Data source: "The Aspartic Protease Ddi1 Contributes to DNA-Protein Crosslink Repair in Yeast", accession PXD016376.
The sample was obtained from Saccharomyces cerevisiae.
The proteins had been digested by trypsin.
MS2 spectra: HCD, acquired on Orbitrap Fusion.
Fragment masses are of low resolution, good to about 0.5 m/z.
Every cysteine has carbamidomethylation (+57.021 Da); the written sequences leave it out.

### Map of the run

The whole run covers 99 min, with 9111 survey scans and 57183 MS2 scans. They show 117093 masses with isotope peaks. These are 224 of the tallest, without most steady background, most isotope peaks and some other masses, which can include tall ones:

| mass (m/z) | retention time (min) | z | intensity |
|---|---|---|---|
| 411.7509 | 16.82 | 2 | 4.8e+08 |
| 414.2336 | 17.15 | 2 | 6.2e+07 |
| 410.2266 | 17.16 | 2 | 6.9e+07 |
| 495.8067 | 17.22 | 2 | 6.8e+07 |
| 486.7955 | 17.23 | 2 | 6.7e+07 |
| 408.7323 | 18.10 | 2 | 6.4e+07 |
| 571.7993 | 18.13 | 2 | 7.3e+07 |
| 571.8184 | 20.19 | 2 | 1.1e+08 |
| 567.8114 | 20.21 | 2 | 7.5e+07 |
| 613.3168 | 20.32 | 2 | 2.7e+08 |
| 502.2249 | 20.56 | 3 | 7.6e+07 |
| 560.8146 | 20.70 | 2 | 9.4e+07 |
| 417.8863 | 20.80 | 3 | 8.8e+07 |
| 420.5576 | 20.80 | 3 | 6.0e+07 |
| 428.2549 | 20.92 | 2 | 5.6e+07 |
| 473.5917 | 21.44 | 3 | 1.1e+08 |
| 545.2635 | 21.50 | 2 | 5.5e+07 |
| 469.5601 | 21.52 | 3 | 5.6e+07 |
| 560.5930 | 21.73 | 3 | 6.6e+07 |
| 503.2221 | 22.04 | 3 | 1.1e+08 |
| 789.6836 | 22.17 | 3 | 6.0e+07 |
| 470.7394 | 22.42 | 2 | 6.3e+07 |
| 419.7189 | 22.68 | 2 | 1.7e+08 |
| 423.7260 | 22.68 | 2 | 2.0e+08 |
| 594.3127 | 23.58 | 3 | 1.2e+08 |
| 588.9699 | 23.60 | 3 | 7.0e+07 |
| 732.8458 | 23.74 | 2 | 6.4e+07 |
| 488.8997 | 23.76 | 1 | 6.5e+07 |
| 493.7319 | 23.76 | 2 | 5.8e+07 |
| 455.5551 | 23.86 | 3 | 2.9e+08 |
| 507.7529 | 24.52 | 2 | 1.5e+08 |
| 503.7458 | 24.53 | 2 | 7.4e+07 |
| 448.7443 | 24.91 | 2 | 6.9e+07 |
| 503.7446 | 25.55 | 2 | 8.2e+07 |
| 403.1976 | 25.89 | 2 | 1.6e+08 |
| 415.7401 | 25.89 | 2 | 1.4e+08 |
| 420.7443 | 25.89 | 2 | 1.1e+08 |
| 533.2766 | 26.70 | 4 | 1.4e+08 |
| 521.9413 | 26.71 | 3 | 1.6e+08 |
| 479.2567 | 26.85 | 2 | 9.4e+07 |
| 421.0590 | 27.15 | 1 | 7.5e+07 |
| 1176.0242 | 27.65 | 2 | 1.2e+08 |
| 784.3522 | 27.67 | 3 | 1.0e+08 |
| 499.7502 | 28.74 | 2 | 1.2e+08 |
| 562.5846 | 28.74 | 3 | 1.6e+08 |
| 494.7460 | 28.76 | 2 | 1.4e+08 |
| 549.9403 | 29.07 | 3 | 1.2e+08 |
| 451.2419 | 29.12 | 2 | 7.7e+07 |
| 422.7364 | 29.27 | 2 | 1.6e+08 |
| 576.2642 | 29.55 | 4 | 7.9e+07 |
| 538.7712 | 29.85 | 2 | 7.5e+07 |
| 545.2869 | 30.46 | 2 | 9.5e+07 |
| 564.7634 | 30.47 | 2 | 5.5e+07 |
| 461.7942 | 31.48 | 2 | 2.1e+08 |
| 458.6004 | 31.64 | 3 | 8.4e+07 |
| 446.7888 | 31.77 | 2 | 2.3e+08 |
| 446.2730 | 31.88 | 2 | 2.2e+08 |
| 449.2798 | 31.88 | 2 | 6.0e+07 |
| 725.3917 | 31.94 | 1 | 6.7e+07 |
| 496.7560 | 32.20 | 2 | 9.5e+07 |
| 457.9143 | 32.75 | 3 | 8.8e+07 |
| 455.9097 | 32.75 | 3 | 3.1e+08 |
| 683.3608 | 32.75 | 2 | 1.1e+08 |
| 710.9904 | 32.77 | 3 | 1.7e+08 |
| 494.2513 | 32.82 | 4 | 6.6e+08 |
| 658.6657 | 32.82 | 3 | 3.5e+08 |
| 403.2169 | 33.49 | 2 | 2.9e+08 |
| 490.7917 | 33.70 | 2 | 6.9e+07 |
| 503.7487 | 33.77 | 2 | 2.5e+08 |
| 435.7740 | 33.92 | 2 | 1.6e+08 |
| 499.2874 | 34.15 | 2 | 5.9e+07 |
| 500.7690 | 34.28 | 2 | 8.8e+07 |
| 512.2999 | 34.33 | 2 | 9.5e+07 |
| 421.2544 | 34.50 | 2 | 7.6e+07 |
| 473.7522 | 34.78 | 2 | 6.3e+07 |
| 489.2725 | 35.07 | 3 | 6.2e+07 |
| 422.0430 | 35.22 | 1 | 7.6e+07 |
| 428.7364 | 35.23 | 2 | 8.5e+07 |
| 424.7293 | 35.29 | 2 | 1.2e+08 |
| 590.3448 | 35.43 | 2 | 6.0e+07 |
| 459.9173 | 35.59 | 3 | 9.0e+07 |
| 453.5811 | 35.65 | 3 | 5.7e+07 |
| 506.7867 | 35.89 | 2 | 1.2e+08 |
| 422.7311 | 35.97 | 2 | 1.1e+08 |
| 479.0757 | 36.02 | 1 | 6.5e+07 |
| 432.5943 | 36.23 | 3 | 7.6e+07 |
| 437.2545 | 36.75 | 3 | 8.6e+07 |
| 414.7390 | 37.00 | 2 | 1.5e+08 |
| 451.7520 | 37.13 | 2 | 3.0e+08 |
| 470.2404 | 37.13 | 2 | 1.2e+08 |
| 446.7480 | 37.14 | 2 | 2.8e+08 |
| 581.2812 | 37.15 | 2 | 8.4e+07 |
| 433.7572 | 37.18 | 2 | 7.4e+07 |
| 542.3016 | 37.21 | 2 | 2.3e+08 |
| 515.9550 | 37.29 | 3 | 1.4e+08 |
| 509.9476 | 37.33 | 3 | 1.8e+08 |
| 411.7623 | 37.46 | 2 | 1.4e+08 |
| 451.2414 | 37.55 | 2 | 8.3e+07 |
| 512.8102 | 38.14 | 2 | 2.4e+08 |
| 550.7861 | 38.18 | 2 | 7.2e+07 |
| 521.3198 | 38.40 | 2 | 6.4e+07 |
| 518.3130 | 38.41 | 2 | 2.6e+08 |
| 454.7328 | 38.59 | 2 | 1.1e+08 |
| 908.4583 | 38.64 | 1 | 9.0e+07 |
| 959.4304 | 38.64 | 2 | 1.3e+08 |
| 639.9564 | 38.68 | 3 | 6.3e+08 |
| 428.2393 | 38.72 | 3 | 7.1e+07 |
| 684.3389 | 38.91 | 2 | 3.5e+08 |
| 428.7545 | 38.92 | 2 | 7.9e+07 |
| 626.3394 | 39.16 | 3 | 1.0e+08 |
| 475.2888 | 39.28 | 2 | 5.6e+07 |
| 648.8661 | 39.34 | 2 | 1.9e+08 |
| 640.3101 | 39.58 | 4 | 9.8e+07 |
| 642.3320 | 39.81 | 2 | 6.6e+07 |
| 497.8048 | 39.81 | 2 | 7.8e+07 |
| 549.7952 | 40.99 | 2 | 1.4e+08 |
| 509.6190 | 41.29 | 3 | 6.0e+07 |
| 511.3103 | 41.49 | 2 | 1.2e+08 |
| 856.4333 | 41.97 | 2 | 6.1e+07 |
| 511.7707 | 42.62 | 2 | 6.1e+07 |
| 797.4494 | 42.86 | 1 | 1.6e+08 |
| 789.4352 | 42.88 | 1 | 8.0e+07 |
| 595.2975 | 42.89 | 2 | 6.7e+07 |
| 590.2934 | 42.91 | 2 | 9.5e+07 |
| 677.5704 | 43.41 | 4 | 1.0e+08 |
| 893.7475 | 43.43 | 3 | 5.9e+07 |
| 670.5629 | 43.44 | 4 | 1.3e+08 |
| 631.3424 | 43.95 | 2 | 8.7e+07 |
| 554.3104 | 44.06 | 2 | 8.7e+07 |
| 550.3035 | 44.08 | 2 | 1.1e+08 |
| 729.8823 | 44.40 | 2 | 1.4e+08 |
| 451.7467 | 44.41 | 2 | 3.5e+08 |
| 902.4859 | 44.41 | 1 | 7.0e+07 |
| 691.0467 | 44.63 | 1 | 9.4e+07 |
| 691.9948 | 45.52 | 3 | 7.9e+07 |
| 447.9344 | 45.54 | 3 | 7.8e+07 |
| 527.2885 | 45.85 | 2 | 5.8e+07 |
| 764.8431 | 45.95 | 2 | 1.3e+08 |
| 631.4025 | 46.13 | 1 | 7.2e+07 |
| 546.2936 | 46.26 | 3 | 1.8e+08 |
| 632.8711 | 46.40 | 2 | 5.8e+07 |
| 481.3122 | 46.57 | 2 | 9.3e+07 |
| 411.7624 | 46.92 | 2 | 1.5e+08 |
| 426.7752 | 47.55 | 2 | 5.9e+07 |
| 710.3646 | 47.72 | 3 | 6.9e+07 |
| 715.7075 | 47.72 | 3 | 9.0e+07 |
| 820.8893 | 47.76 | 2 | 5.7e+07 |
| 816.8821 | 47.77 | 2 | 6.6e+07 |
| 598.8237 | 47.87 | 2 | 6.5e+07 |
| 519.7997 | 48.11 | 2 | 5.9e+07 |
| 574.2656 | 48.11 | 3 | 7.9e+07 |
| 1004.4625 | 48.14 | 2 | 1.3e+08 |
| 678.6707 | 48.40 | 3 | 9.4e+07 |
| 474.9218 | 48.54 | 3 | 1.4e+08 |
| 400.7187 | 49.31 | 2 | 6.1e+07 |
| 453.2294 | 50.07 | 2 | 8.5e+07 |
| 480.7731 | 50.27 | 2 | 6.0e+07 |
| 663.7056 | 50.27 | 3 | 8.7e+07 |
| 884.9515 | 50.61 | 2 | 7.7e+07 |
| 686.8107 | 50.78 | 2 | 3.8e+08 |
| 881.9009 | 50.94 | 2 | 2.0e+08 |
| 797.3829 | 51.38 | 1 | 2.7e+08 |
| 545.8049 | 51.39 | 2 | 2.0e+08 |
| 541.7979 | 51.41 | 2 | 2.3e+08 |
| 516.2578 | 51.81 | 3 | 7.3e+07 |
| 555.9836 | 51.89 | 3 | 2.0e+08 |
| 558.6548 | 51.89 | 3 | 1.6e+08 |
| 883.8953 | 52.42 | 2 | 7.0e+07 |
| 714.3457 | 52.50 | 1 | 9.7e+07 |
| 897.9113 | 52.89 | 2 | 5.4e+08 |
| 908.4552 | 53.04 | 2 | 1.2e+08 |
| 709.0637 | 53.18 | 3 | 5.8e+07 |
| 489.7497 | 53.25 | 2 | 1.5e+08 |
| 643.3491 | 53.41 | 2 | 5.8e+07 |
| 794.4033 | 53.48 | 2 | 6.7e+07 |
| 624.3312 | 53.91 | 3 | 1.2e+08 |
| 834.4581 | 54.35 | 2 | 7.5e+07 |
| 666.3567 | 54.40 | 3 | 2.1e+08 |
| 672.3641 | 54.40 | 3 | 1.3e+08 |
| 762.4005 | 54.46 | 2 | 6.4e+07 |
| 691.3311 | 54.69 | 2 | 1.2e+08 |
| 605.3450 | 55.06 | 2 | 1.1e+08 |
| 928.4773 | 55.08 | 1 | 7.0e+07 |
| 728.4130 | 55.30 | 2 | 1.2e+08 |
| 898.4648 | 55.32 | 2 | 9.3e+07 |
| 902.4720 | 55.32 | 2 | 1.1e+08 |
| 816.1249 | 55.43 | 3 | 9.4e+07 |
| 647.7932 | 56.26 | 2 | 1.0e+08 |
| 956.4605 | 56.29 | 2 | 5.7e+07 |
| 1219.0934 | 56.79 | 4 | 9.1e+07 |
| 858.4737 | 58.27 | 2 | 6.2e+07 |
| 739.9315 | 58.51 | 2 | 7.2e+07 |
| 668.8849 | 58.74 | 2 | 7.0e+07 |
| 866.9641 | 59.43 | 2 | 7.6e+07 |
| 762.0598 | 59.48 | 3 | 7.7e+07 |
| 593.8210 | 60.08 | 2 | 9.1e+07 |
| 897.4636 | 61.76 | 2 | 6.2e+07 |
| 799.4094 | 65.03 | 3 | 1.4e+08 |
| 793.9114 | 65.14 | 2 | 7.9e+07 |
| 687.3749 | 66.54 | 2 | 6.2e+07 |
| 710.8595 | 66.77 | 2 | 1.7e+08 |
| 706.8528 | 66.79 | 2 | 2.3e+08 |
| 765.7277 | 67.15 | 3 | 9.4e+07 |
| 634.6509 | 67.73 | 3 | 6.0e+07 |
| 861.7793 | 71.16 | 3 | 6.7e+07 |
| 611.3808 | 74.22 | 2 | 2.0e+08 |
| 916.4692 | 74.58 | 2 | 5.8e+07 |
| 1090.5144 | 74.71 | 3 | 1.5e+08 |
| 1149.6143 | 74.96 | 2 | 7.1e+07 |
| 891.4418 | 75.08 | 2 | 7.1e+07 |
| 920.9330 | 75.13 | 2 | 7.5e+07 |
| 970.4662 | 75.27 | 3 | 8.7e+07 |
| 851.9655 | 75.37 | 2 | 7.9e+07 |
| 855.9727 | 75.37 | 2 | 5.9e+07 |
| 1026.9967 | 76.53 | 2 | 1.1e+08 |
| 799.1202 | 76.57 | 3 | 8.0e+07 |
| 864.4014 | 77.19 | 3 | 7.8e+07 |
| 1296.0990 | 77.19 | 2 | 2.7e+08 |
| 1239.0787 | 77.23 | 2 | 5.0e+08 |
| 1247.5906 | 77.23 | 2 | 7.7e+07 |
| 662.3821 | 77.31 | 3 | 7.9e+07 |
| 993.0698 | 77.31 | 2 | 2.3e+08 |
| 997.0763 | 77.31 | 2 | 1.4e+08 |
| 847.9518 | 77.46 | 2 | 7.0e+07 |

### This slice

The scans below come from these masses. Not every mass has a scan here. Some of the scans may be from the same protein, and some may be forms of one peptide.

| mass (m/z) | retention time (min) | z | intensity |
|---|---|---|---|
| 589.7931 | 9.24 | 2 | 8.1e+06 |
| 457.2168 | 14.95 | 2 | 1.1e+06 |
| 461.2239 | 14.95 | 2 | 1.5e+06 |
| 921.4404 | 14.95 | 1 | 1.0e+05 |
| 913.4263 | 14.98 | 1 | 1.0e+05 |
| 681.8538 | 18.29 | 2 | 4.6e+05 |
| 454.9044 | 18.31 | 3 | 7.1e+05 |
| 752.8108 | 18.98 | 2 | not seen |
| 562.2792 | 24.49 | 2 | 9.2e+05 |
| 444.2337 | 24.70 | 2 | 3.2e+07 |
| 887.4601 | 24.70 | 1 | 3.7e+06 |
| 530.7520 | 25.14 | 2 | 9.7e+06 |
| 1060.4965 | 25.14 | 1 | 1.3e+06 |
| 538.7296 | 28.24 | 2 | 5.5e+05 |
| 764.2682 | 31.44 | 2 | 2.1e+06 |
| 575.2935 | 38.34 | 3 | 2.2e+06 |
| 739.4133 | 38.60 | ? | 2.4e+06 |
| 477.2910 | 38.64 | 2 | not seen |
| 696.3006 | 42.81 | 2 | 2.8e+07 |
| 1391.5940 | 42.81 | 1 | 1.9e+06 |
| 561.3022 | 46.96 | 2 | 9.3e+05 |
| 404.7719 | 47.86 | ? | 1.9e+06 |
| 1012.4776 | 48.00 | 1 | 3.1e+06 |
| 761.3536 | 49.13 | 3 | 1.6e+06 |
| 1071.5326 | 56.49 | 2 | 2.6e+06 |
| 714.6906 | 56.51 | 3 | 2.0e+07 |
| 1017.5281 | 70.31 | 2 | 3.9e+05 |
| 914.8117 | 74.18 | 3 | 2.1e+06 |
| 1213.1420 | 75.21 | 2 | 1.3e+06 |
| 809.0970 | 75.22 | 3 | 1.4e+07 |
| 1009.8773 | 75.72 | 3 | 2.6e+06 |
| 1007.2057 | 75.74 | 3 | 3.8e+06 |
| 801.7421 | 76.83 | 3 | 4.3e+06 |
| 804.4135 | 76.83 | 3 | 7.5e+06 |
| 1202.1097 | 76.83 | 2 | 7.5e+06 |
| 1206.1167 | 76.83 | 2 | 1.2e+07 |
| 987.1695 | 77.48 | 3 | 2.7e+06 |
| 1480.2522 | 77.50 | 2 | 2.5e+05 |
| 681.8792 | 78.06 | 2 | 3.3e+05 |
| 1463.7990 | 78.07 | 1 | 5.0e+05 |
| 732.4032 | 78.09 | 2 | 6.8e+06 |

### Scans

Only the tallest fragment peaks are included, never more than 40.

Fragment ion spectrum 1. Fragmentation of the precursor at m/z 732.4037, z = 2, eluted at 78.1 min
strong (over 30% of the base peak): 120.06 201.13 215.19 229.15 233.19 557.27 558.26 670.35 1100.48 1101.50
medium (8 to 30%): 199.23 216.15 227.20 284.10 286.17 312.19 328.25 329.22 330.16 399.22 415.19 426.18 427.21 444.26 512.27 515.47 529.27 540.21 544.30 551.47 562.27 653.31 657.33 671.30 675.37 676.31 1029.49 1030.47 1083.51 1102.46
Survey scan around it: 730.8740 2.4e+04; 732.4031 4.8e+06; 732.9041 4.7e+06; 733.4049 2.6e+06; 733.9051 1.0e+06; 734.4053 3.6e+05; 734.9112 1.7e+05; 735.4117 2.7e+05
Peak identities: 233.19 y2, 229.15 b2, 330.16 b3, 444.26 b4, 557.27 b5, 670.35 b6, 328.25 y3-H2O, 329.22 y3-NH3, 399.22 y4-H2O, 312.19 b3-H2O, 426.18 b4-H2O, 540.21 b5-NH3, 653.31 b6-NH3, 1029.49 b9-H2O, 1030.47 b9-NH3, 1100.48 b10-H2O, 1101.50 b10-NH3, 201.13 a2, 529.27 a5, 558.26 b5 M+1, 1102.46 b10-NH3 M+1
Assignment: DLTNLLFETALLT
Est. probability: 99%

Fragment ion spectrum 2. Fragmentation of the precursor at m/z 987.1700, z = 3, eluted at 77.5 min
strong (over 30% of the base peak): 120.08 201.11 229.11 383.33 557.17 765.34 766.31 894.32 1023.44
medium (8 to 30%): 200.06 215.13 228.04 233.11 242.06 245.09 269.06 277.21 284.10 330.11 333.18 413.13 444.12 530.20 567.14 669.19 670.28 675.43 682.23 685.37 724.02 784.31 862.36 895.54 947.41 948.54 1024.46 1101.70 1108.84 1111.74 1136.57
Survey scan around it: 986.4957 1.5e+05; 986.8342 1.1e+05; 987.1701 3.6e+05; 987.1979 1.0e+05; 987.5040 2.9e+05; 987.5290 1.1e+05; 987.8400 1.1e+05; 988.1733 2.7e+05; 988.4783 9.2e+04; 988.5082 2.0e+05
Relative to scan 1, this peptide measures about 1495.70 Da heavier. Shared peaks include scan 1's b2, b3, b4, b5 and b6.
Peak identities: 333.18 y3, 567.14 y5, 284.10 y5++, 765.34 y7, 383.33 y7++, 894.32 y8, 1023.44 y9, 1136.57 y10, 229.11 b2, 330.11 b3, 444.12 b4, 557.17 b5, 670.28 b6, 245.09 y2-NH3, 201.11 a2, 120.08 imm(F), 766.31 y7 M+1, 1024.46 y9 M+1
Assignment: DLTNLLFETALLTSGFSLEEPTSFASR
Est. probability: 90%

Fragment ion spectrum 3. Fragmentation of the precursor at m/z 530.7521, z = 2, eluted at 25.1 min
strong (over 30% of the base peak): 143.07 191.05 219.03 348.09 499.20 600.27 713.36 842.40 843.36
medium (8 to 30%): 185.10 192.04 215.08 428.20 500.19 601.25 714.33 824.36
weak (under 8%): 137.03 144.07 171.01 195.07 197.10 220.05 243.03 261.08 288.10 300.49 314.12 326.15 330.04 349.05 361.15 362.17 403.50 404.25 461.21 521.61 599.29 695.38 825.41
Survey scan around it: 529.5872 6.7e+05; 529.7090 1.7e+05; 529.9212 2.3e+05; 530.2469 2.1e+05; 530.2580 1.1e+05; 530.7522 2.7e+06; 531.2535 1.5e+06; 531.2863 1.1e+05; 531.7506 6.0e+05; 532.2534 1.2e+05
Peak identities: 185.10 y1, 314.12 y2, 428.20 y3, 499.20 y4, 600.27 y5, 713.36 y6, 842.40 y7, 219.03 b2, 348.09 b3, 461.21 b4, 695.38 y6-H2O, 824.36 y7-H2O, 330.04 b3-H2O, 191.05 a2, 500.19 y4 M+1, 601.25 y5 M+1, 714.33 y6 M+1, 843.36 y7 M+1
Assignment: SMELTANER[+10.0083]
Est. probability: 99%

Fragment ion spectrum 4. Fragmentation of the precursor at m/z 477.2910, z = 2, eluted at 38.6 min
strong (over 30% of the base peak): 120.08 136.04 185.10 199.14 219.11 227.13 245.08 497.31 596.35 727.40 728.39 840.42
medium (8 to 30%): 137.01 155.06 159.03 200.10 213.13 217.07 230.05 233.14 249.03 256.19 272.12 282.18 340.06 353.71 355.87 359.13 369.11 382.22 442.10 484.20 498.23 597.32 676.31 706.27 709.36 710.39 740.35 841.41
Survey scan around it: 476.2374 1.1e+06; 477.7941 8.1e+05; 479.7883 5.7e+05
Peak identities: 155.06 y1, 369.11 y3, 484.20 y4, 727.40 y7, 840.42 y8, 227.13 b2, 709.36 y7-H2O, 199.14 a2, 256.19 y2 or a3, 710.39 y7-H2O M+1, 728.39 y7 M+1, 841.41 y8 M+1
Assignment: ILGSVDITK[+8.0142]
Est. probability: 99%

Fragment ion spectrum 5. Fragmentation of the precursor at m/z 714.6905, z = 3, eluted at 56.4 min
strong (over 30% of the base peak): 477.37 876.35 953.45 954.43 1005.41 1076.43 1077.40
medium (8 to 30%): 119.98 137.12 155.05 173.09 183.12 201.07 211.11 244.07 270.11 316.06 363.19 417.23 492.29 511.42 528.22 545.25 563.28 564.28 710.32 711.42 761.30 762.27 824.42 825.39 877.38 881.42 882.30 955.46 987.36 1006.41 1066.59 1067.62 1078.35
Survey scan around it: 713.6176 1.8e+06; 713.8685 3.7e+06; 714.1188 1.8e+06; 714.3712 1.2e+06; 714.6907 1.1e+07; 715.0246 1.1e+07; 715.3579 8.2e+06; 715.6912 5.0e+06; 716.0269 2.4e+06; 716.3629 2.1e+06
Peak identities: 155.05 y1, 270.11 y2, 417.23 y3, 545.25 y4, 761.30 y6, 876.35 y7, 1005.41 y8, 1076.43 y9, 363.19 b3, 492.29 b4, 563.28 b5, 710.32 b6, 824.42 b7, 953.45 b8, 477.37 b8++, 1066.59 b9, 137.12 y1-H2O, 528.22 y4-NH3, 987.36 y8-H2O, 881.42 y15-H2O++, 119.98 imm(F), 711.42 b6 M+1, 762.27 y6 M+1, 825.39 b7 M+1, 877.38 y7 M+1, 954.43 b8 M+1, 1006.41 y8 M+1, 1067.62 b9 M+1, 1077.40 y9 M+1
Assignment: K[+8.0142]LIEAFNEIAEDSEQFDK[+8.0142]
Est. probability: 99%

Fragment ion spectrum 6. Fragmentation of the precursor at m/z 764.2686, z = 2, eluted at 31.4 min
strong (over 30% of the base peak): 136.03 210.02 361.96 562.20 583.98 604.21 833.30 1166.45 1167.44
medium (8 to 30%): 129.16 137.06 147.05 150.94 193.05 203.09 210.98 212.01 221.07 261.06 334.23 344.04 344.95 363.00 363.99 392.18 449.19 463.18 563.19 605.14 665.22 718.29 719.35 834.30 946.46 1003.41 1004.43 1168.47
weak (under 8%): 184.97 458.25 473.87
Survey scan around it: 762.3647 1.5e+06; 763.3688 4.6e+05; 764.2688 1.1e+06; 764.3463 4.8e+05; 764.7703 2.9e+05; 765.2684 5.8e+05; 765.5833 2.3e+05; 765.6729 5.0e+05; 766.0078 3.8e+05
Peak identities: none
Assignment: no peptide assigned

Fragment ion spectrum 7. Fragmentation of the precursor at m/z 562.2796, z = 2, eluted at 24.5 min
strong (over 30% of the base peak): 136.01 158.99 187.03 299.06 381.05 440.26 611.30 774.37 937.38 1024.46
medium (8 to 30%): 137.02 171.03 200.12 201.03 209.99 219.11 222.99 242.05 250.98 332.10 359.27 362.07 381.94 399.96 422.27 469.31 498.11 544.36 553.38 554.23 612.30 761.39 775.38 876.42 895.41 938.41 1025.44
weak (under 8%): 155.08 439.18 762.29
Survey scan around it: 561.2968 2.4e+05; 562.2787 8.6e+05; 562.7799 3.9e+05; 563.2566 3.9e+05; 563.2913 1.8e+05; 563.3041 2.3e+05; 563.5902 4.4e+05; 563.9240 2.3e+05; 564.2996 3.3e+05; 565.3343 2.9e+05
Peak identities: 155.08 y1, 242.05 y2, 440.26 y4, 611.30 y6, 774.37 y7, 937.38 y8, 469.31 y8++, 1024.46 y9, 187.03 b2, 422.27 y4-H2O, 332.10 b3-H2O, 158.99 a2, 553.38 p-H2O++, 136.01 imm(Y), 612.30 y6 M+1, 775.38 y7 M+1, 938.41 y8 M+1, 1025.44 y9 M+1
Assignment: VSYYGNPTSK[+8.0142]
Est. probability: 99%

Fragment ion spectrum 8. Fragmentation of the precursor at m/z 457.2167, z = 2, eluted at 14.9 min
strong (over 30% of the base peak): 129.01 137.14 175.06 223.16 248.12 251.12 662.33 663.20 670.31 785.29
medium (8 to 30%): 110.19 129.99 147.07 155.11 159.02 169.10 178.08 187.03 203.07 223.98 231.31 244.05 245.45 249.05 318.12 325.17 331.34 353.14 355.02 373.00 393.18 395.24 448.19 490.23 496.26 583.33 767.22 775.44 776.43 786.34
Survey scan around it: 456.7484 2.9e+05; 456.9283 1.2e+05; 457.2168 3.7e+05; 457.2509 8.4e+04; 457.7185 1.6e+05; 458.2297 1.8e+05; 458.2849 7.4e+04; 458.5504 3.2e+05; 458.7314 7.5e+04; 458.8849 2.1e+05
Peak identities: 147.07 y1, 248.12 y2, 395.24 y3, 496.26 y4, 583.33 y5, 670.31 y6, 785.29 y7, 393.18 y7++, 129.01 b2, 244.05 b3, 767.22 b8, 448.19 p-H2O++, 786.34 y7 M+1
Assignment: GADSSTFTK
Est. probability: 99%

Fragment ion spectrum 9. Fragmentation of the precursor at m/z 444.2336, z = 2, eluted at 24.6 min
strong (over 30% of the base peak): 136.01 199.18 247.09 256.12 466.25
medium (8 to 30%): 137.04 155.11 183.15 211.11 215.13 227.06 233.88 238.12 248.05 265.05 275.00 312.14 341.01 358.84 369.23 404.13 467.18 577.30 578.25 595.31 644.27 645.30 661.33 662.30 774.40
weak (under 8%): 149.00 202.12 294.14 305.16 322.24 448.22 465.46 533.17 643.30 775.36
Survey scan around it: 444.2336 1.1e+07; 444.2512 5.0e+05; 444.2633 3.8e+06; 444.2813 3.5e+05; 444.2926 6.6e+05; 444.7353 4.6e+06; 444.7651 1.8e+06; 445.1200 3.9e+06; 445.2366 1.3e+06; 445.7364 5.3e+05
Peak identities: 155.11 y1, 256.12 y2, 369.23 y3, 466.25 y4, 233.88 y4++, 595.31 y5, 238.12 y2-H2O, 448.22 y4-H2O, 577.30 y5-H2O, 275.00 b2-H2O, 404.13 b3-H2O, 265.05 a2, 136.01 imm(Y), 467.18 y4 M+1
Assignment: EYEPLTK[+8.0142]
Est. probability: 99%

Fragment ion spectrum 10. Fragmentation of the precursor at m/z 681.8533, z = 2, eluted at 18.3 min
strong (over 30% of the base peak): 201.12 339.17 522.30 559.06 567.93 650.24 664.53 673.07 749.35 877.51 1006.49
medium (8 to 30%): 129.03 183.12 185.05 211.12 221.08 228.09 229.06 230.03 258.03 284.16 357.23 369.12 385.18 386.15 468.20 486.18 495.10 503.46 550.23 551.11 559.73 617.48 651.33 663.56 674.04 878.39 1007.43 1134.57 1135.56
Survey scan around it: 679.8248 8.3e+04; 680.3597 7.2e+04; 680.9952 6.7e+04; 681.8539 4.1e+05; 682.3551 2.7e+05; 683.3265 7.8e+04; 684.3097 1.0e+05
Peak identities: 185.05 y1, 284.16 y2, 385.18 y3, 522.30 y4, 650.24 y5, 749.35 y6, 877.51 y7, 1006.49 y8, 1134.57 y9, 567.93 y9++, 617.48 y10++, 229.06 b2, 357.23 b3, 486.18 b4, 211.12 b2-H2O, 339.17 b3-H2O, 468.20 b4-H2O, 201.12 a2, 673.07 p-H2O++, 651.33 y5 M+1, 878.39 y7 M+1, 1007.43 y8 M+1, 1135.56 y9 M+1
Assignment: EVQEQVQHTVR[+10.0083]
Est. probability: 99%

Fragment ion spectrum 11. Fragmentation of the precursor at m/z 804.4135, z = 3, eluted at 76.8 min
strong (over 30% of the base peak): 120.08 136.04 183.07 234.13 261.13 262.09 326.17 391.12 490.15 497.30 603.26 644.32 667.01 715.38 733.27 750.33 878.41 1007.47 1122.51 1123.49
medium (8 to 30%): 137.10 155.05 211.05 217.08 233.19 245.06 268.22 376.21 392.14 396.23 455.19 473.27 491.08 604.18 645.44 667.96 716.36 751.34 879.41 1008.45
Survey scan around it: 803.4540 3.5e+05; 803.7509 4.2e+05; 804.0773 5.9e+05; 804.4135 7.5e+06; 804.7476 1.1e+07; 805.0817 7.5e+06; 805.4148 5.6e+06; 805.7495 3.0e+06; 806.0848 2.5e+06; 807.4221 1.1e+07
Peak identities: 155.05 y1, 268.22 y2, 396.23 y3, 497.30 y4, 644.32 y5, 715.38 y6, 878.41 y7, 1007.47 y8, 1122.51 y9, 667.01 y11++, 262.09 b2, 391.12 b3, 490.15 b4, 603.26 b5, 750.33 b6, 245.06 b2-NH3, 733.27 b6-NH3, 234.13 a2, 120.08 imm(F), 136.04 imm(Y), 392.14 b3 M+1, 491.08 b4 M+1, 604.18 b5 M+1, 716.36 y6 M+1, 879.41 y7 M+1, 1123.49 y9 M+1
Assignment: NFEVLFLTDPIDEYAFTQLK[+8.0142]
Est. probability: 99%

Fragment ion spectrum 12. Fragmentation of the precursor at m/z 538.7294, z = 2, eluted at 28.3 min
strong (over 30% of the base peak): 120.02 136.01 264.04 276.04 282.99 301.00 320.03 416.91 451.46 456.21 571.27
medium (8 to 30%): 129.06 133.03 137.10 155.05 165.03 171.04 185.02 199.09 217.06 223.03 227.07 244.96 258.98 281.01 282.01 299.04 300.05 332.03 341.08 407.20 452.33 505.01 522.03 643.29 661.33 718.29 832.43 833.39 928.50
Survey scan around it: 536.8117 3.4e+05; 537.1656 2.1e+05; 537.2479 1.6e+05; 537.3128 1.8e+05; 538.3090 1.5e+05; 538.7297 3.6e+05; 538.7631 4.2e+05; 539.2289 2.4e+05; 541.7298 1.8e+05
Peak identities: 185.02 y1, 300.05 y2, 456.21 y4, 571.27 y5, 718.29 y6, 832.43 y7, 416.91 y7++, 244.96 b2, 227.07 b2-H2O, 341.08 b3-H2O, 217.06 a2, 120.02 imm(F), 833.39 y7 M+1
Assignment: EDNFDGVDR[+10.0083]
Est. probability: 99%

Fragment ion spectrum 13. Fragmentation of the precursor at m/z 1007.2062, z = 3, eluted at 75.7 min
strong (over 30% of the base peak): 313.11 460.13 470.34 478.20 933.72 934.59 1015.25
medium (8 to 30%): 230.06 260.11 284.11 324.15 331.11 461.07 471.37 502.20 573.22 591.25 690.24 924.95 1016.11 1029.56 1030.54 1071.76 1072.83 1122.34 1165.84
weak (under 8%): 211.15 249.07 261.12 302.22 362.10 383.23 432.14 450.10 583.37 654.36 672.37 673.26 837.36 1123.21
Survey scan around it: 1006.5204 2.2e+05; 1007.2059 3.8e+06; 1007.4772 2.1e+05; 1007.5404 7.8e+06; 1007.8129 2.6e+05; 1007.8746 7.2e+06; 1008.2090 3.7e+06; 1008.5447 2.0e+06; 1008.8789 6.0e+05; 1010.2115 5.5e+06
Peak identities: 260.11 y2, 470.34 y4, 583.37 y5, 654.36 y6, 1029.56 y9, 933.72 y17++, 1015.25 y18++, 1071.76 y19++, 1122.34 y20++, 1165.84 y21++, 230.06 b2, 331.11 b3, 478.20 b4, 591.25 b5, 690.24 b6, 313.11 b3-H2O, 460.13 b4-H2O, 573.22 b5-H2O, 672.37 b6-H2O, 673.26 b6-NH3, 450.10 a4, 471.37 y4 M+1, 1030.54 y9 M+1
Assignment: DNTFIVSTLYPTSTDVHVFEVALPLIK
Est. probability: 99%

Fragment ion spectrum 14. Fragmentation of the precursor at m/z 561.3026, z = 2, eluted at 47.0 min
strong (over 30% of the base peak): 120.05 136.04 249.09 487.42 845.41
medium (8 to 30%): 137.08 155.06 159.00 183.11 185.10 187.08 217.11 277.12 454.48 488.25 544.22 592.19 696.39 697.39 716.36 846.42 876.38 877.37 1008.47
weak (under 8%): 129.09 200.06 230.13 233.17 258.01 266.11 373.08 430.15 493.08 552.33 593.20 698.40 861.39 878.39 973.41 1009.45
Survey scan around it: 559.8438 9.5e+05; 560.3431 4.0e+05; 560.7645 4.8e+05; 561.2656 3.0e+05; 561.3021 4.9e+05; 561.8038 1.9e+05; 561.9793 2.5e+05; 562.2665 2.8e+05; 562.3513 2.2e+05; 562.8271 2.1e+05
Peak identities: 155.06 y1, 845.41 y7, 1008.47 y8, 277.12 b2, 493.08 b4-H2O, 249.09 a2, 552.33 p-H2O++, 120.05 imm(F), 136.04 imm(Y), 846.42 y7 M+1, 1009.45 y8 M+1
Assignment: IYSFEEVVK[+8.0142]
Est. probability: 50%

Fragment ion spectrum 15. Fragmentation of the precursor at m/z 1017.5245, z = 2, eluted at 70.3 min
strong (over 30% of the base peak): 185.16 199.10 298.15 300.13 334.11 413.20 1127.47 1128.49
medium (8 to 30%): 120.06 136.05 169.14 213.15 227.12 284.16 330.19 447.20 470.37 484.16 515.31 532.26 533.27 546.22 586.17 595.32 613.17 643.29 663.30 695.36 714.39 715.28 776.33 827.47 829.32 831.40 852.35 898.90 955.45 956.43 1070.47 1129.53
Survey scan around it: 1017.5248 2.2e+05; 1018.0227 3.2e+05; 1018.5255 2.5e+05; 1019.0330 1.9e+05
Peak identities: 185.16 y1, 298.15 y2, 484.16 y4, 613.17 y5, 714.39 y6, 827.47 y7, 955.45 y8, 1070.47 y9, 1127.47 y10, 227.12 b2, 284.16 b3, 595.32 y5-H2O, 199.10 a2, 532.26 a5, 413.20 y3 or b4, 120.06 imm(F), 956.43 y8 M+1, 1128.49 y10 M+1
Assignment: ILGEFFTVGDQLTEADIR[+10.0083]
Est. probability: 99%

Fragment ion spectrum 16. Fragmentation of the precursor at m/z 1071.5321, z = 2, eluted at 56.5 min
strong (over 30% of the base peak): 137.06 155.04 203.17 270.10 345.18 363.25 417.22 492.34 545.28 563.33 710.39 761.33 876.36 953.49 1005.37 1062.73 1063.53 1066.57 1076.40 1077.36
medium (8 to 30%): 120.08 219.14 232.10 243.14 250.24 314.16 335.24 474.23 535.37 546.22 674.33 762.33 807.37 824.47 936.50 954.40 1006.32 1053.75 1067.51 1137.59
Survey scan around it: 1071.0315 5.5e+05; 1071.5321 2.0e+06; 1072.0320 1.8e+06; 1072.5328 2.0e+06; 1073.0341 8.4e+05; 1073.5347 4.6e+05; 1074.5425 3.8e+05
Same neutral mass as scan 5, in a different charge state and at about the same time. Recurring here: scan 5's y1, y2, y3, y4, y6, y7, y8 and y9.
Peak identities: 155.04 y1, 270.10 y2, 417.22 y3, 545.28 y4, 674.33 y5, 761.33 y6, 876.36 y7, 1005.37 y8, 1076.40 y9, 250.24 b2, 363.25 b3, 492.34 b4, 563.33 b5, 710.39 b6, 824.47 b7, 953.49 b8, 1066.57 b9, 1137.59 b10, 137.06 y1-H2O, 232.10 b2-H2O, 345.18 b3-H2O, 474.23 b4-H2O, 807.37 b7-NH3, 936.50 b8-NH3, 335.24 a3, 535.37 a5, 1062.73 p-H2O++, 120.08 imm(F), 762.33 y6 M+1, 954.40 b8 M+1, 1006.32 y8 M+1, 1067.51 b9 M+1, 1077.36 y9 M+1
Assignment: K[+8.0142]LIEAFNEIAEDSEQFDK[+8.0142]
Est. probability: 99%

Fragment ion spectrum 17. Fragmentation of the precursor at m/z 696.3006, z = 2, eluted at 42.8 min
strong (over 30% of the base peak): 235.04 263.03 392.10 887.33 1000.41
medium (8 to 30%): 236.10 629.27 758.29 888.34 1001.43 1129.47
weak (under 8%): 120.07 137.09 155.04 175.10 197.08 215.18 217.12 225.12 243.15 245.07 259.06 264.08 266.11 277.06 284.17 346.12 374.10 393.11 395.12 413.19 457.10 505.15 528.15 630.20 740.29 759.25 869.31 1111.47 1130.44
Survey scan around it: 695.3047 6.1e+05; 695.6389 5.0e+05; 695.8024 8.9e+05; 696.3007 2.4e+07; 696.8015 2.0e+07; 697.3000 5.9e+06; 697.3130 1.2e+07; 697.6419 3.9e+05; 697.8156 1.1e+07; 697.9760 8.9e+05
Peak identities: 155.04 y1, 284.17 y2, 413.19 y3, 528.15 y4, 629.27 y5, 758.29 y6, 887.33 y7, 1000.41 y8, 1129.47 y9, 263.03 b2, 392.10 b3, 505.15 b4, 137.09 y1-H2O, 266.11 y2-H2O, 395.12 y3-H2O, 740.29 y6-H2O, 869.31 y7-H2O, 1111.47 y9-H2O, 245.07 b2-H2O, 374.10 b3-H2O, 235.04 a2, 120.07 imm(F), 393.11 b3 M+1, 630.20 y5 M+1, 759.25 y6 M+1, 888.34 y7 M+1, 1001.43 y8 M+1, 1130.44 y9 M+1
Assignment: DFELEETDEEK[+8.0142]
Est. probability: 99%

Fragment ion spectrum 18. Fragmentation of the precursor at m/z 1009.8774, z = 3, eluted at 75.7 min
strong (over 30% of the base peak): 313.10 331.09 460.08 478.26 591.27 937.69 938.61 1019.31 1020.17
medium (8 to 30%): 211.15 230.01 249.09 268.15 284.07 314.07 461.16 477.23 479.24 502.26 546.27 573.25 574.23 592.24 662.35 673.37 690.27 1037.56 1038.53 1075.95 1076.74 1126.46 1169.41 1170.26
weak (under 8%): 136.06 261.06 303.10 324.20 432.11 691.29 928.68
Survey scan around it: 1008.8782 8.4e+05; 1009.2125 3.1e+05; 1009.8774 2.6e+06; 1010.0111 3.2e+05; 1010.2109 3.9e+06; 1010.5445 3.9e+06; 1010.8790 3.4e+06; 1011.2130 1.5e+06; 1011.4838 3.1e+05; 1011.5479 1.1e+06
Compared with scan 13, the neutral mass is about 8.01 Da heavier. The peaks in common include scan 13's b2, b3 and b6. Shifted by that mass, divided by the ion's charge: scan 13's y2 to 268.15, y4 to 478.26, y6 to 662.35, y9 to 1037.56, y17++ to 937.69.
Peak identities: 268.15 y2, 478.26 y4, 662.35 y6, 1037.56 y9, 937.69 y17++, 1019.31 y18++, 1075.95 y19++, 1169.41 y21++, 230.01 b2, 331.09 b3, 690.27 b6, 928.68 y17-H2O++, 313.10 b3-H2O, 460.08 b4-H2O, 573.25 b5-H2O, 574.23 b5-NH3, 303.10 a3, 591.27 y5 or b5, 1126.46 y20++ or a10, 136.06 imm(Y), 479.24 y4 M+1, 1038.53 y9 M+1
Assignment: DNTFIVSTLYPTSTDVHVFEVALPLIK[+8.0142]
Est. probability: 90%

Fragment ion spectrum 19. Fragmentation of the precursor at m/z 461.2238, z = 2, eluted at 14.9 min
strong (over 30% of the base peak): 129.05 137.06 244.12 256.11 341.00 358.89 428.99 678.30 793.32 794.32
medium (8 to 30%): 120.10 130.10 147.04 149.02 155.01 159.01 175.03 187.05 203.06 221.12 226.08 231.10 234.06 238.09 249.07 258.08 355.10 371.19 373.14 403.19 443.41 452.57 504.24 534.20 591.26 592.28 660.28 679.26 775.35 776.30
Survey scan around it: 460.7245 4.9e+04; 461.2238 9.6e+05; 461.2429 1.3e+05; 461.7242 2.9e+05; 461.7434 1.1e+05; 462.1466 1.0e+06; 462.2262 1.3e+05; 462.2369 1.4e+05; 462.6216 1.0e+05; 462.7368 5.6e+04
Relative to scan 8, the neutral mass is about 8.01 Da heavier. Shared peaks include that scan's b2 and b3. Shifted by that mass: that scan's y1 to 155.01, y2 to 256.11, y3 to 403.19, y4 to 504.24, y5 to 591.26.
Peak identities: 155.01 y1, 256.11 y2, 403.19 y3, 504.24 y4, 591.26 y5, 678.30 y6, 793.32 y7, 129.05 b2, 244.12 b3, 137.06 y1-H2O, 238.09 y2-H2O, 660.28 y6-H2O, 775.35 y7-H2O, 226.08 b3-H2O, 120.10 imm(F), 592.28 y5 M+1, 679.26 y6 M+1, 794.32 y7 M+1
Assignment: GADSSTFTK[+8.0142]
Est. probability: 99%

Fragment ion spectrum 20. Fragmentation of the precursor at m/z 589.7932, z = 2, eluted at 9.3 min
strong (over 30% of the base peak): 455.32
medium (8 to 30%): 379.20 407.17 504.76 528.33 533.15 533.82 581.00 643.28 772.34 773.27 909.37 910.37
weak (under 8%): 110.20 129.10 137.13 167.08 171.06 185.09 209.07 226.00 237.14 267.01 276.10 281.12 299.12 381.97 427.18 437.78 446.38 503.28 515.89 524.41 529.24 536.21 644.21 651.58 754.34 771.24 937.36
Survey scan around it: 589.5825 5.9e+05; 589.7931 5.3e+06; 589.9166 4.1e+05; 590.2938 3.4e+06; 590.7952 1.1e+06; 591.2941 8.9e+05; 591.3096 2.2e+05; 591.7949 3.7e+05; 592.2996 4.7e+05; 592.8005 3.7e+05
Peak identities: 185.09 y1, 299.12 y2, 427.18 y3, 528.33 y4, 643.28 y5, 772.34 y6, 909.37 y7, 455.32 y7++, 504.76 y8++, 533.15 y9++, 171.06 b2, 407.17 b4, 536.21 b5, 167.08 y1-H2O, 281.12 y2-H2O, 754.34 y6-H2O, 379.20 a4, 581.00 p-H2O++, 529.24 y4 M+1, 644.21 y5 M+1, 773.27 y6 M+1, 910.37 y7 M+1
Assignment: LGVHEDTQNR[+10.0083]
Est. probability: 99%

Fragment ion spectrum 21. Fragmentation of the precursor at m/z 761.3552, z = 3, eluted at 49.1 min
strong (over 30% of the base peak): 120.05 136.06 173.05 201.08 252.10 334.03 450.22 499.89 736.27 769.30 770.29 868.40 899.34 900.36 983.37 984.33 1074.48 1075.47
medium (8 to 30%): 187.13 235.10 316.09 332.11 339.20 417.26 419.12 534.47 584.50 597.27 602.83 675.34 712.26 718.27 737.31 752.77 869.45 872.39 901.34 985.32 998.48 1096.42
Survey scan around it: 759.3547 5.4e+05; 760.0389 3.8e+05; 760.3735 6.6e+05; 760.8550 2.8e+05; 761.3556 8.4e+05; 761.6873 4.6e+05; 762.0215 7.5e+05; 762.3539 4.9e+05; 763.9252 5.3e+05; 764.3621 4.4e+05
Peak identities: 339.20 y3, 597.27 y5, 712.26 y6, 769.30 y7, 868.40 y8, 983.37 y9, 1096.42 y10, 235.10 b2, 736.27 b7, 899.34 b8, 998.48 b9, 499.89 b9++, 332.11 b3-H2O, 718.27 b7-H2O, 534.47 b10-H2O++, 450.22 b8++ or y4-H2O, 136.06 imm(Y), 737.31 b7 M+1, 770.29 y7 M+1, 869.45 y8 M+1, 900.36 b8 M+1, 984.33 y9 M+1
Assignment: HPDADSLYVSTIDVGDEEGPR[+10.0083]
Est. probability: 99%

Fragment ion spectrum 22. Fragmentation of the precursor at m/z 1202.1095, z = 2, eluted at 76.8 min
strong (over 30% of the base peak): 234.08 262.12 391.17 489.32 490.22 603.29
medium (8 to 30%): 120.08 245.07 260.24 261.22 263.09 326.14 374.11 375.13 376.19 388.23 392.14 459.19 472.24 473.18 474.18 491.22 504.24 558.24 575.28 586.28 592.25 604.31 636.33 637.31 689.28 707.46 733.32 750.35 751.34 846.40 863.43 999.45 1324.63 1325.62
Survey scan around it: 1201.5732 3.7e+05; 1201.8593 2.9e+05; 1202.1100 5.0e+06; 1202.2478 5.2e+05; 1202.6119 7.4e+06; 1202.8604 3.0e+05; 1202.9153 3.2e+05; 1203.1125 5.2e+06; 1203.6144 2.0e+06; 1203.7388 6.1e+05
Against scan 11, the neutral mass is about 8.01 Da lighter. The peaks in common include scan 11's b2, b3, b4, b5 and b6. Moved by the same mass: that scan's y2 to 260.24, y3 to 388.23, y4 to 489.32, y5 to 636.33, y6 to 707.46.
Peak identities: 260.24 y2, 388.23 y3, 489.32 y4, 636.33 y5, 707.46 y6, 999.45 y8, 1324.63 y11, 262.12 b2, 391.17 b3, 490.22 b4, 603.29 b5, 750.35 b6, 863.43 b7, 245.07 b2-NH3, 374.11 b3-NH3, 473.18 b4-NH3, 586.28 b5-NH3, 733.32 b6-NH3, 846.40 b7-NH3, 234.08 a2, 575.28 a5, 472.24 b4-H2O or y4-NH3, 120.08 imm(F), 392.14 b3 M+1, 491.22 b4 M+1, 604.31 b5 M+1, 751.34 b6 M+1, 1325.62 y11 M+1
Assignment: NFEVLFLTDPIDEYAFTQLK
Est. probability: 99%

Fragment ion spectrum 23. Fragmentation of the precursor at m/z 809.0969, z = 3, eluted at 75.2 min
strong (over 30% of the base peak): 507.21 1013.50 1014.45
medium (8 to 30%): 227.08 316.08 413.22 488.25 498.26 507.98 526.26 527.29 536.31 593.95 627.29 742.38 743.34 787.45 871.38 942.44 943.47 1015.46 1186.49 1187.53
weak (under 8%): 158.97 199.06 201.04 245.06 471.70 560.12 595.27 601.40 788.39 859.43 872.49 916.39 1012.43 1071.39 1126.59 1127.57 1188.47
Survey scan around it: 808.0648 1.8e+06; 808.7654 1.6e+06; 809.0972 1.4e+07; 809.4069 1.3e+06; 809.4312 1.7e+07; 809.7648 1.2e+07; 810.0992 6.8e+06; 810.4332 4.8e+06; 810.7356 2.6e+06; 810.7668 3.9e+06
Peak identities: 201.04 y3++, 488.25 y4, 245.06 y4++, 601.40 y5, 787.45 y6, 916.39 y7, 1013.50 y8, 507.21 y8++, 1126.59 y9, 413.22 b3, 526.26 b4, 627.29 b5, 871.38 b7, 942.44 b8, 471.70 b8++, 1071.39 b9, 536.31 b9++, 1186.49 b10, 593.95 b10++, 498.26 a4, 742.38 b6 or y12++, 158.97 imm(W), 788.39 y6 M+1, 872.49 b7 M+1, 943.47 b8 M+1, 1014.45 y8 M+1, 1187.53 b10 M+1
Assignment: R[+10.0083]VFITDEAEDLIPEWLSFVK[+8.0142]
Est. probability: 99%

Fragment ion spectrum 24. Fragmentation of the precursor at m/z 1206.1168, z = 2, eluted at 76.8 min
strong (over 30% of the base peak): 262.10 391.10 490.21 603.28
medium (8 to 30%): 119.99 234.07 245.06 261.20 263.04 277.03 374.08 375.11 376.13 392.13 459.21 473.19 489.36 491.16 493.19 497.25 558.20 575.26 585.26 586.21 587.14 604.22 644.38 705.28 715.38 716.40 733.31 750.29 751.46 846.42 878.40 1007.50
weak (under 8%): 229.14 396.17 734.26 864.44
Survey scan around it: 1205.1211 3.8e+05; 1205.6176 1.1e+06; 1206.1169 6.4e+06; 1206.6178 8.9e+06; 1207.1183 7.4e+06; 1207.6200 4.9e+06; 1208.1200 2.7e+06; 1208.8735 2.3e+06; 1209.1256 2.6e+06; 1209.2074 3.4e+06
The same neutral mass as scan 11, in a different charge state and at about the same time. The peaks in common include that scan's b5, b6, y3, y4, y5, y6, y7 and y8.
Peak identities: 396.17 y3, 497.25 y4, 644.38 y5, 715.38 y6, 878.40 y7, 1007.50 y8, 262.10 b2, 391.10 b3, 490.21 b4, 603.28 b5, 750.29 b6, 245.06 b2-NH3, 374.08 b3-NH3, 473.19 b4-NH3, 585.26 b5-H2O, 586.21 b5-NH3, 733.31 b6-NH3, 846.42 b7-NH3, 234.07 a2, 575.26 a5, 119.99 imm(F), 392.13 b3 M+1, 491.16 b4 M+1, 604.22 b5 M+1, 734.26 b6-NH3 M+1
Assignment: NFEVLFLTDPIDEYAFTQLK[+8.0142]
Est. probability: 99%

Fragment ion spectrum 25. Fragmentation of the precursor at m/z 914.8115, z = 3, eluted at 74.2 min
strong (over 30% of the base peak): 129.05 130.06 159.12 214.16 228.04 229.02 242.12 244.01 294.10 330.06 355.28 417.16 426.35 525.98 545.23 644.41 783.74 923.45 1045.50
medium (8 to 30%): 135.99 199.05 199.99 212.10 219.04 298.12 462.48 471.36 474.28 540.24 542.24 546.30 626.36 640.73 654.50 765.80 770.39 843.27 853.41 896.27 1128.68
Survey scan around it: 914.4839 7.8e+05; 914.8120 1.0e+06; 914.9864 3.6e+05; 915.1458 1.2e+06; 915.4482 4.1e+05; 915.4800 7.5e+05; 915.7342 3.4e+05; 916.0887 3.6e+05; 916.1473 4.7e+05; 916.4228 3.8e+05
Peak identities: 219.04 y2, 417.16 y4, 545.23 y5, 644.41 y6, 843.27 y8, 1045.50 y10, 242.12 b2, 355.28 b3, 654.50 b6, 471.36 b9++, 853.41 b8-NH3, 923.45 b9-H2O, 214.16 a2, 626.36 y6-H2O or a6, 159.12 imm(W), 546.30 y5 M+1
Assignment: QIIIDAESALNEWTLDSAQVKPTLS
Est. probability: 90%

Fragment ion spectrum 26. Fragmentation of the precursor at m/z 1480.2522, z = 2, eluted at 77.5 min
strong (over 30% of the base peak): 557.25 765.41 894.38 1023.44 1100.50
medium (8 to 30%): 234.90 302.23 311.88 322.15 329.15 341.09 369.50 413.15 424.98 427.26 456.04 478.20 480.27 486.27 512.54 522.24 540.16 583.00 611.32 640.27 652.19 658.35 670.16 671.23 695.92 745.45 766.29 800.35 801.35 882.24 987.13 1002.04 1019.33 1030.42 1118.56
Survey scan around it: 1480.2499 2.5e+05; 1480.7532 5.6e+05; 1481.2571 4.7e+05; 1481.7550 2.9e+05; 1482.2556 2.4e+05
The same neutral mass as scan 2, at another charge and at about the same time. Shared peaks include scan 2's b5, y7, y8 and y9.
Peak identities: 480.27 y4, 765.41 y7, 894.38 y8, 1023.44 y9, 557.25 b5, 1118.56 b10, 427.26 b4-NH3, 540.16 b5-NH3, 800.35 b7-NH3, 1030.42 b9-NH3, 1100.50 b10-H2O, 302.23 a3, 766.29 y7 M+1
Assignment: DLTNLLFETALLTSGFSLEEPTSFASR
Est. probability: 90%

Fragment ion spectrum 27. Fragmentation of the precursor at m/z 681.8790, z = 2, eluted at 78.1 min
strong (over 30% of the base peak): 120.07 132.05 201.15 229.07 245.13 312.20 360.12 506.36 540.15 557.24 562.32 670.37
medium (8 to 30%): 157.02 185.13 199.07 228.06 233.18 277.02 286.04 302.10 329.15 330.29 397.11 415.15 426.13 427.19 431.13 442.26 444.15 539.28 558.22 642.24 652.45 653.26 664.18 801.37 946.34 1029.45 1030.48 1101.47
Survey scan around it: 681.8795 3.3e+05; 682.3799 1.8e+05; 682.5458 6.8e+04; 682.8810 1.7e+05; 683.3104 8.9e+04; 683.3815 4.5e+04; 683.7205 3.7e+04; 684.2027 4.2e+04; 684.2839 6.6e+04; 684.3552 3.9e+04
Against scan 1, the neutral mass is about 101.05 Da lighter. The two peak together, so the shorter may have broken off the longer in the ion source. Recurring here: scan 1's b2, b3, b4, b5 and b6. Shifted by that mass: that scan's y2 to 132.05 (y1 here).
Peak identities: 132.05 y1, 245.13 y2, 229.07 b2, 330.29 b3, 444.15 b4, 557.24 b5, 670.37 b6, 946.34 b8, 312.20 b3-H2O, 426.13 b4-H2O, 539.28 b5-H2O, 540.15 b5-NH3, 653.26 b6-NH3, 1029.45 b9-H2O, 1101.47 b10-NH3, 201.15 a2, 302.10 a3, 120.07 imm(F), 558.22 b5 M+1
Assignment: DLTNLLFETALL
Est. probability: 99%

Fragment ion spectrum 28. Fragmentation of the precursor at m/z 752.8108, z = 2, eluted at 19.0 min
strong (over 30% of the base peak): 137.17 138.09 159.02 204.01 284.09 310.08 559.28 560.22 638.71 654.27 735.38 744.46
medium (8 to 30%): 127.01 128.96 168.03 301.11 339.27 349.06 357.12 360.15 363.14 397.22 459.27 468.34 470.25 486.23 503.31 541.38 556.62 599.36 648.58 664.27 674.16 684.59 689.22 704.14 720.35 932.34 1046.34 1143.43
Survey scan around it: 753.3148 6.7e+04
Peak identities: 360.15 y3, 704.14 y6, 932.34 y8, 1046.34 y9, 459.27 b4, 1143.43 y10-NH3
Assignment: SAWNNNNDNDANR
Est. probability: 90%

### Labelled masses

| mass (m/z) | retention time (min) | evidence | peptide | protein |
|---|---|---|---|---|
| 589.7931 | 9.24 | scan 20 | LGVHEDTQNR[+10.0083] | HSC82 (or a close relative) |
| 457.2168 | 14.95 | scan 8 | GADSSTFTK | YLR179C |
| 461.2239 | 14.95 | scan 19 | GADSSTFTK[+8.0142] | YLR179C |
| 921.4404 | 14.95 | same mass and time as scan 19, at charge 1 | GADSSTFTK[+8.0142] | YLR179C |
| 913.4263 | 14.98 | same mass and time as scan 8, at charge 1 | GADSSTFTK | YLR179C |
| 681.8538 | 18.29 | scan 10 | EVQEQVQHTVR[+10.0083] | VTC4 |
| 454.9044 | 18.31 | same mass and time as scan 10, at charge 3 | EVQEQVQHTVR[+10.0083] | VTC4 |
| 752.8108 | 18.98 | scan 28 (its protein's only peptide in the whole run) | SAWNNNNDNDANR | GRR1 (rests on one peptide) |
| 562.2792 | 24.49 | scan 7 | VSYYGNPTSK[+8.0142] | RTT102 |
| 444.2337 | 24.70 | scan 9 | EYEPLTK[+8.0142] | HSC82 (or a close relative) |
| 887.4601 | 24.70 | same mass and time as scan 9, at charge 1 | EYEPLTK[+8.0142] | HSC82 (or a close relative) |
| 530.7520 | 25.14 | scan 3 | SMELTANER[+10.0083] | PIL1 |
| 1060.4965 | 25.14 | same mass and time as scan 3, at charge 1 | SMELTANER[+10.0083] | PIL1 |
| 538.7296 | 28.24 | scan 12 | EDNFDGVDR[+10.0083] | VTC4 |
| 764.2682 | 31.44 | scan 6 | unknown | - |
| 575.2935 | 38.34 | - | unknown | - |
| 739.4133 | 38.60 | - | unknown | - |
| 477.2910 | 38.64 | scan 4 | ILGSVDITK[+8.0142] | HOM3 |
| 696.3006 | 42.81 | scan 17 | DFELEETDEEK[+8.0142] | HSC82 (or a close relative) |
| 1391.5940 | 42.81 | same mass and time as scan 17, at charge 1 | DFELEETDEEK[+8.0142] | HSC82 (or a close relative) |
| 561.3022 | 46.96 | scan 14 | IYSFEEVVK[+8.0142] (only a guess) | FAA3, if the peptide is right |
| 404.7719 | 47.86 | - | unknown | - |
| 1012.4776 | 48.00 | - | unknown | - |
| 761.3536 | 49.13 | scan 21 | HPDADSLYVSTIDVGDEEGPR[+10.0083] | ARC1 |
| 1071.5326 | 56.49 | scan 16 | K[+8.0142]LIEAFNEIAEDSEQFDK[+8.0142] | HSC82 |
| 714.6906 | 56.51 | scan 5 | K[+8.0142]LIEAFNEIAEDSEQFDK[+8.0142] | HSC82 |
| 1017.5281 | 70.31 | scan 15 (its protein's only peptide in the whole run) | ILGEFFTVGDQLTEADIR[+10.0083] | ECM4 (rests on one peptide) |
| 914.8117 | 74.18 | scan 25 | QIIIDAESALNEWTLDSAQVKPTLS | PIL1 |
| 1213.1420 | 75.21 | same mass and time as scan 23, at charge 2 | R[+10.0083]VFITDEAEDLIPEWLSFVK[+8.0142] | HSC82 (or a close relative) |
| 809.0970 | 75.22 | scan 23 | R[+10.0083]VFITDEAEDLIPEWLSFVK[+8.0142] | HSC82 (or a close relative) |
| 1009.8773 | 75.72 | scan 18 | DNTFIVSTLYPTSTDVHVFEVALPLIK[+8.0142] | ARC1 |
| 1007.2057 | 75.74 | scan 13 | DNTFIVSTLYPTSTDVHVFEVALPLIK | ARC1 |
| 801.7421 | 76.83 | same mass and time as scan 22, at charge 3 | NFEVLFLTDPIDEYAFTQLK | HSC82 (or a close relative) |
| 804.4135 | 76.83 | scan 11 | NFEVLFLTDPIDEYAFTQLK[+8.0142] | HSC82 (or a close relative) |
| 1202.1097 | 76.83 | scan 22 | NFEVLFLTDPIDEYAFTQLK | HSC82 (or a close relative) |
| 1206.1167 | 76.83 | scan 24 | NFEVLFLTDPIDEYAFTQLK[+8.0142] | HSC82 (or a close relative) |
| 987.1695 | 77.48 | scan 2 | DLTNLLFETALLTSGFSLEEPTSFASR | HSC82 |
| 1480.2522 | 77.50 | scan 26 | DLTNLLFETALLTSGFSLEEPTSFASR | HSC82 |
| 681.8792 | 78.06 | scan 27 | DLTNLLFETALL | HSC82 |
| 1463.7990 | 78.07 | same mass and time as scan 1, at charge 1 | DLTNLLFETALLT | HSC82 |
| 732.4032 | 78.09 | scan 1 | DLTNLLFETALLT | HSC82 |

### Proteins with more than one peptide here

- Scans 1, 2, 5, 9, 11, 16, 17, 20, 22, 23, 24, 26 and 27: 9 peptides of ATP-dependent molecular chaperone HSC82 (HSC82, P15108). These scans cover residues 343-362, 395-412, 423-432, 491-510, 523-533, 542-548 and 637-663 of its 705 residues. 5 of the peptides could also come from a close relative.
- Scans 3 and 25: 2 peptides of Sphingolipid long chain base-responsive protein PIL1 (PIL1, P53252). These scans cover residues 71-79 and 249-273 of its 339 residues.
- Scans 10 and 12: 2 peptides of Vacuolar transporter chaperone complex subunit 4 (VTC4, P47075). These scans cover residues 76-86 and 385-393 of its 721 residues.
- Scans 13, 18 and 21: 2 peptides of tRNA-aminoacylation cofactor ARC1 (ARC1, P46672). These scans cover residues 53-79 and 222-242 of its 376 residues.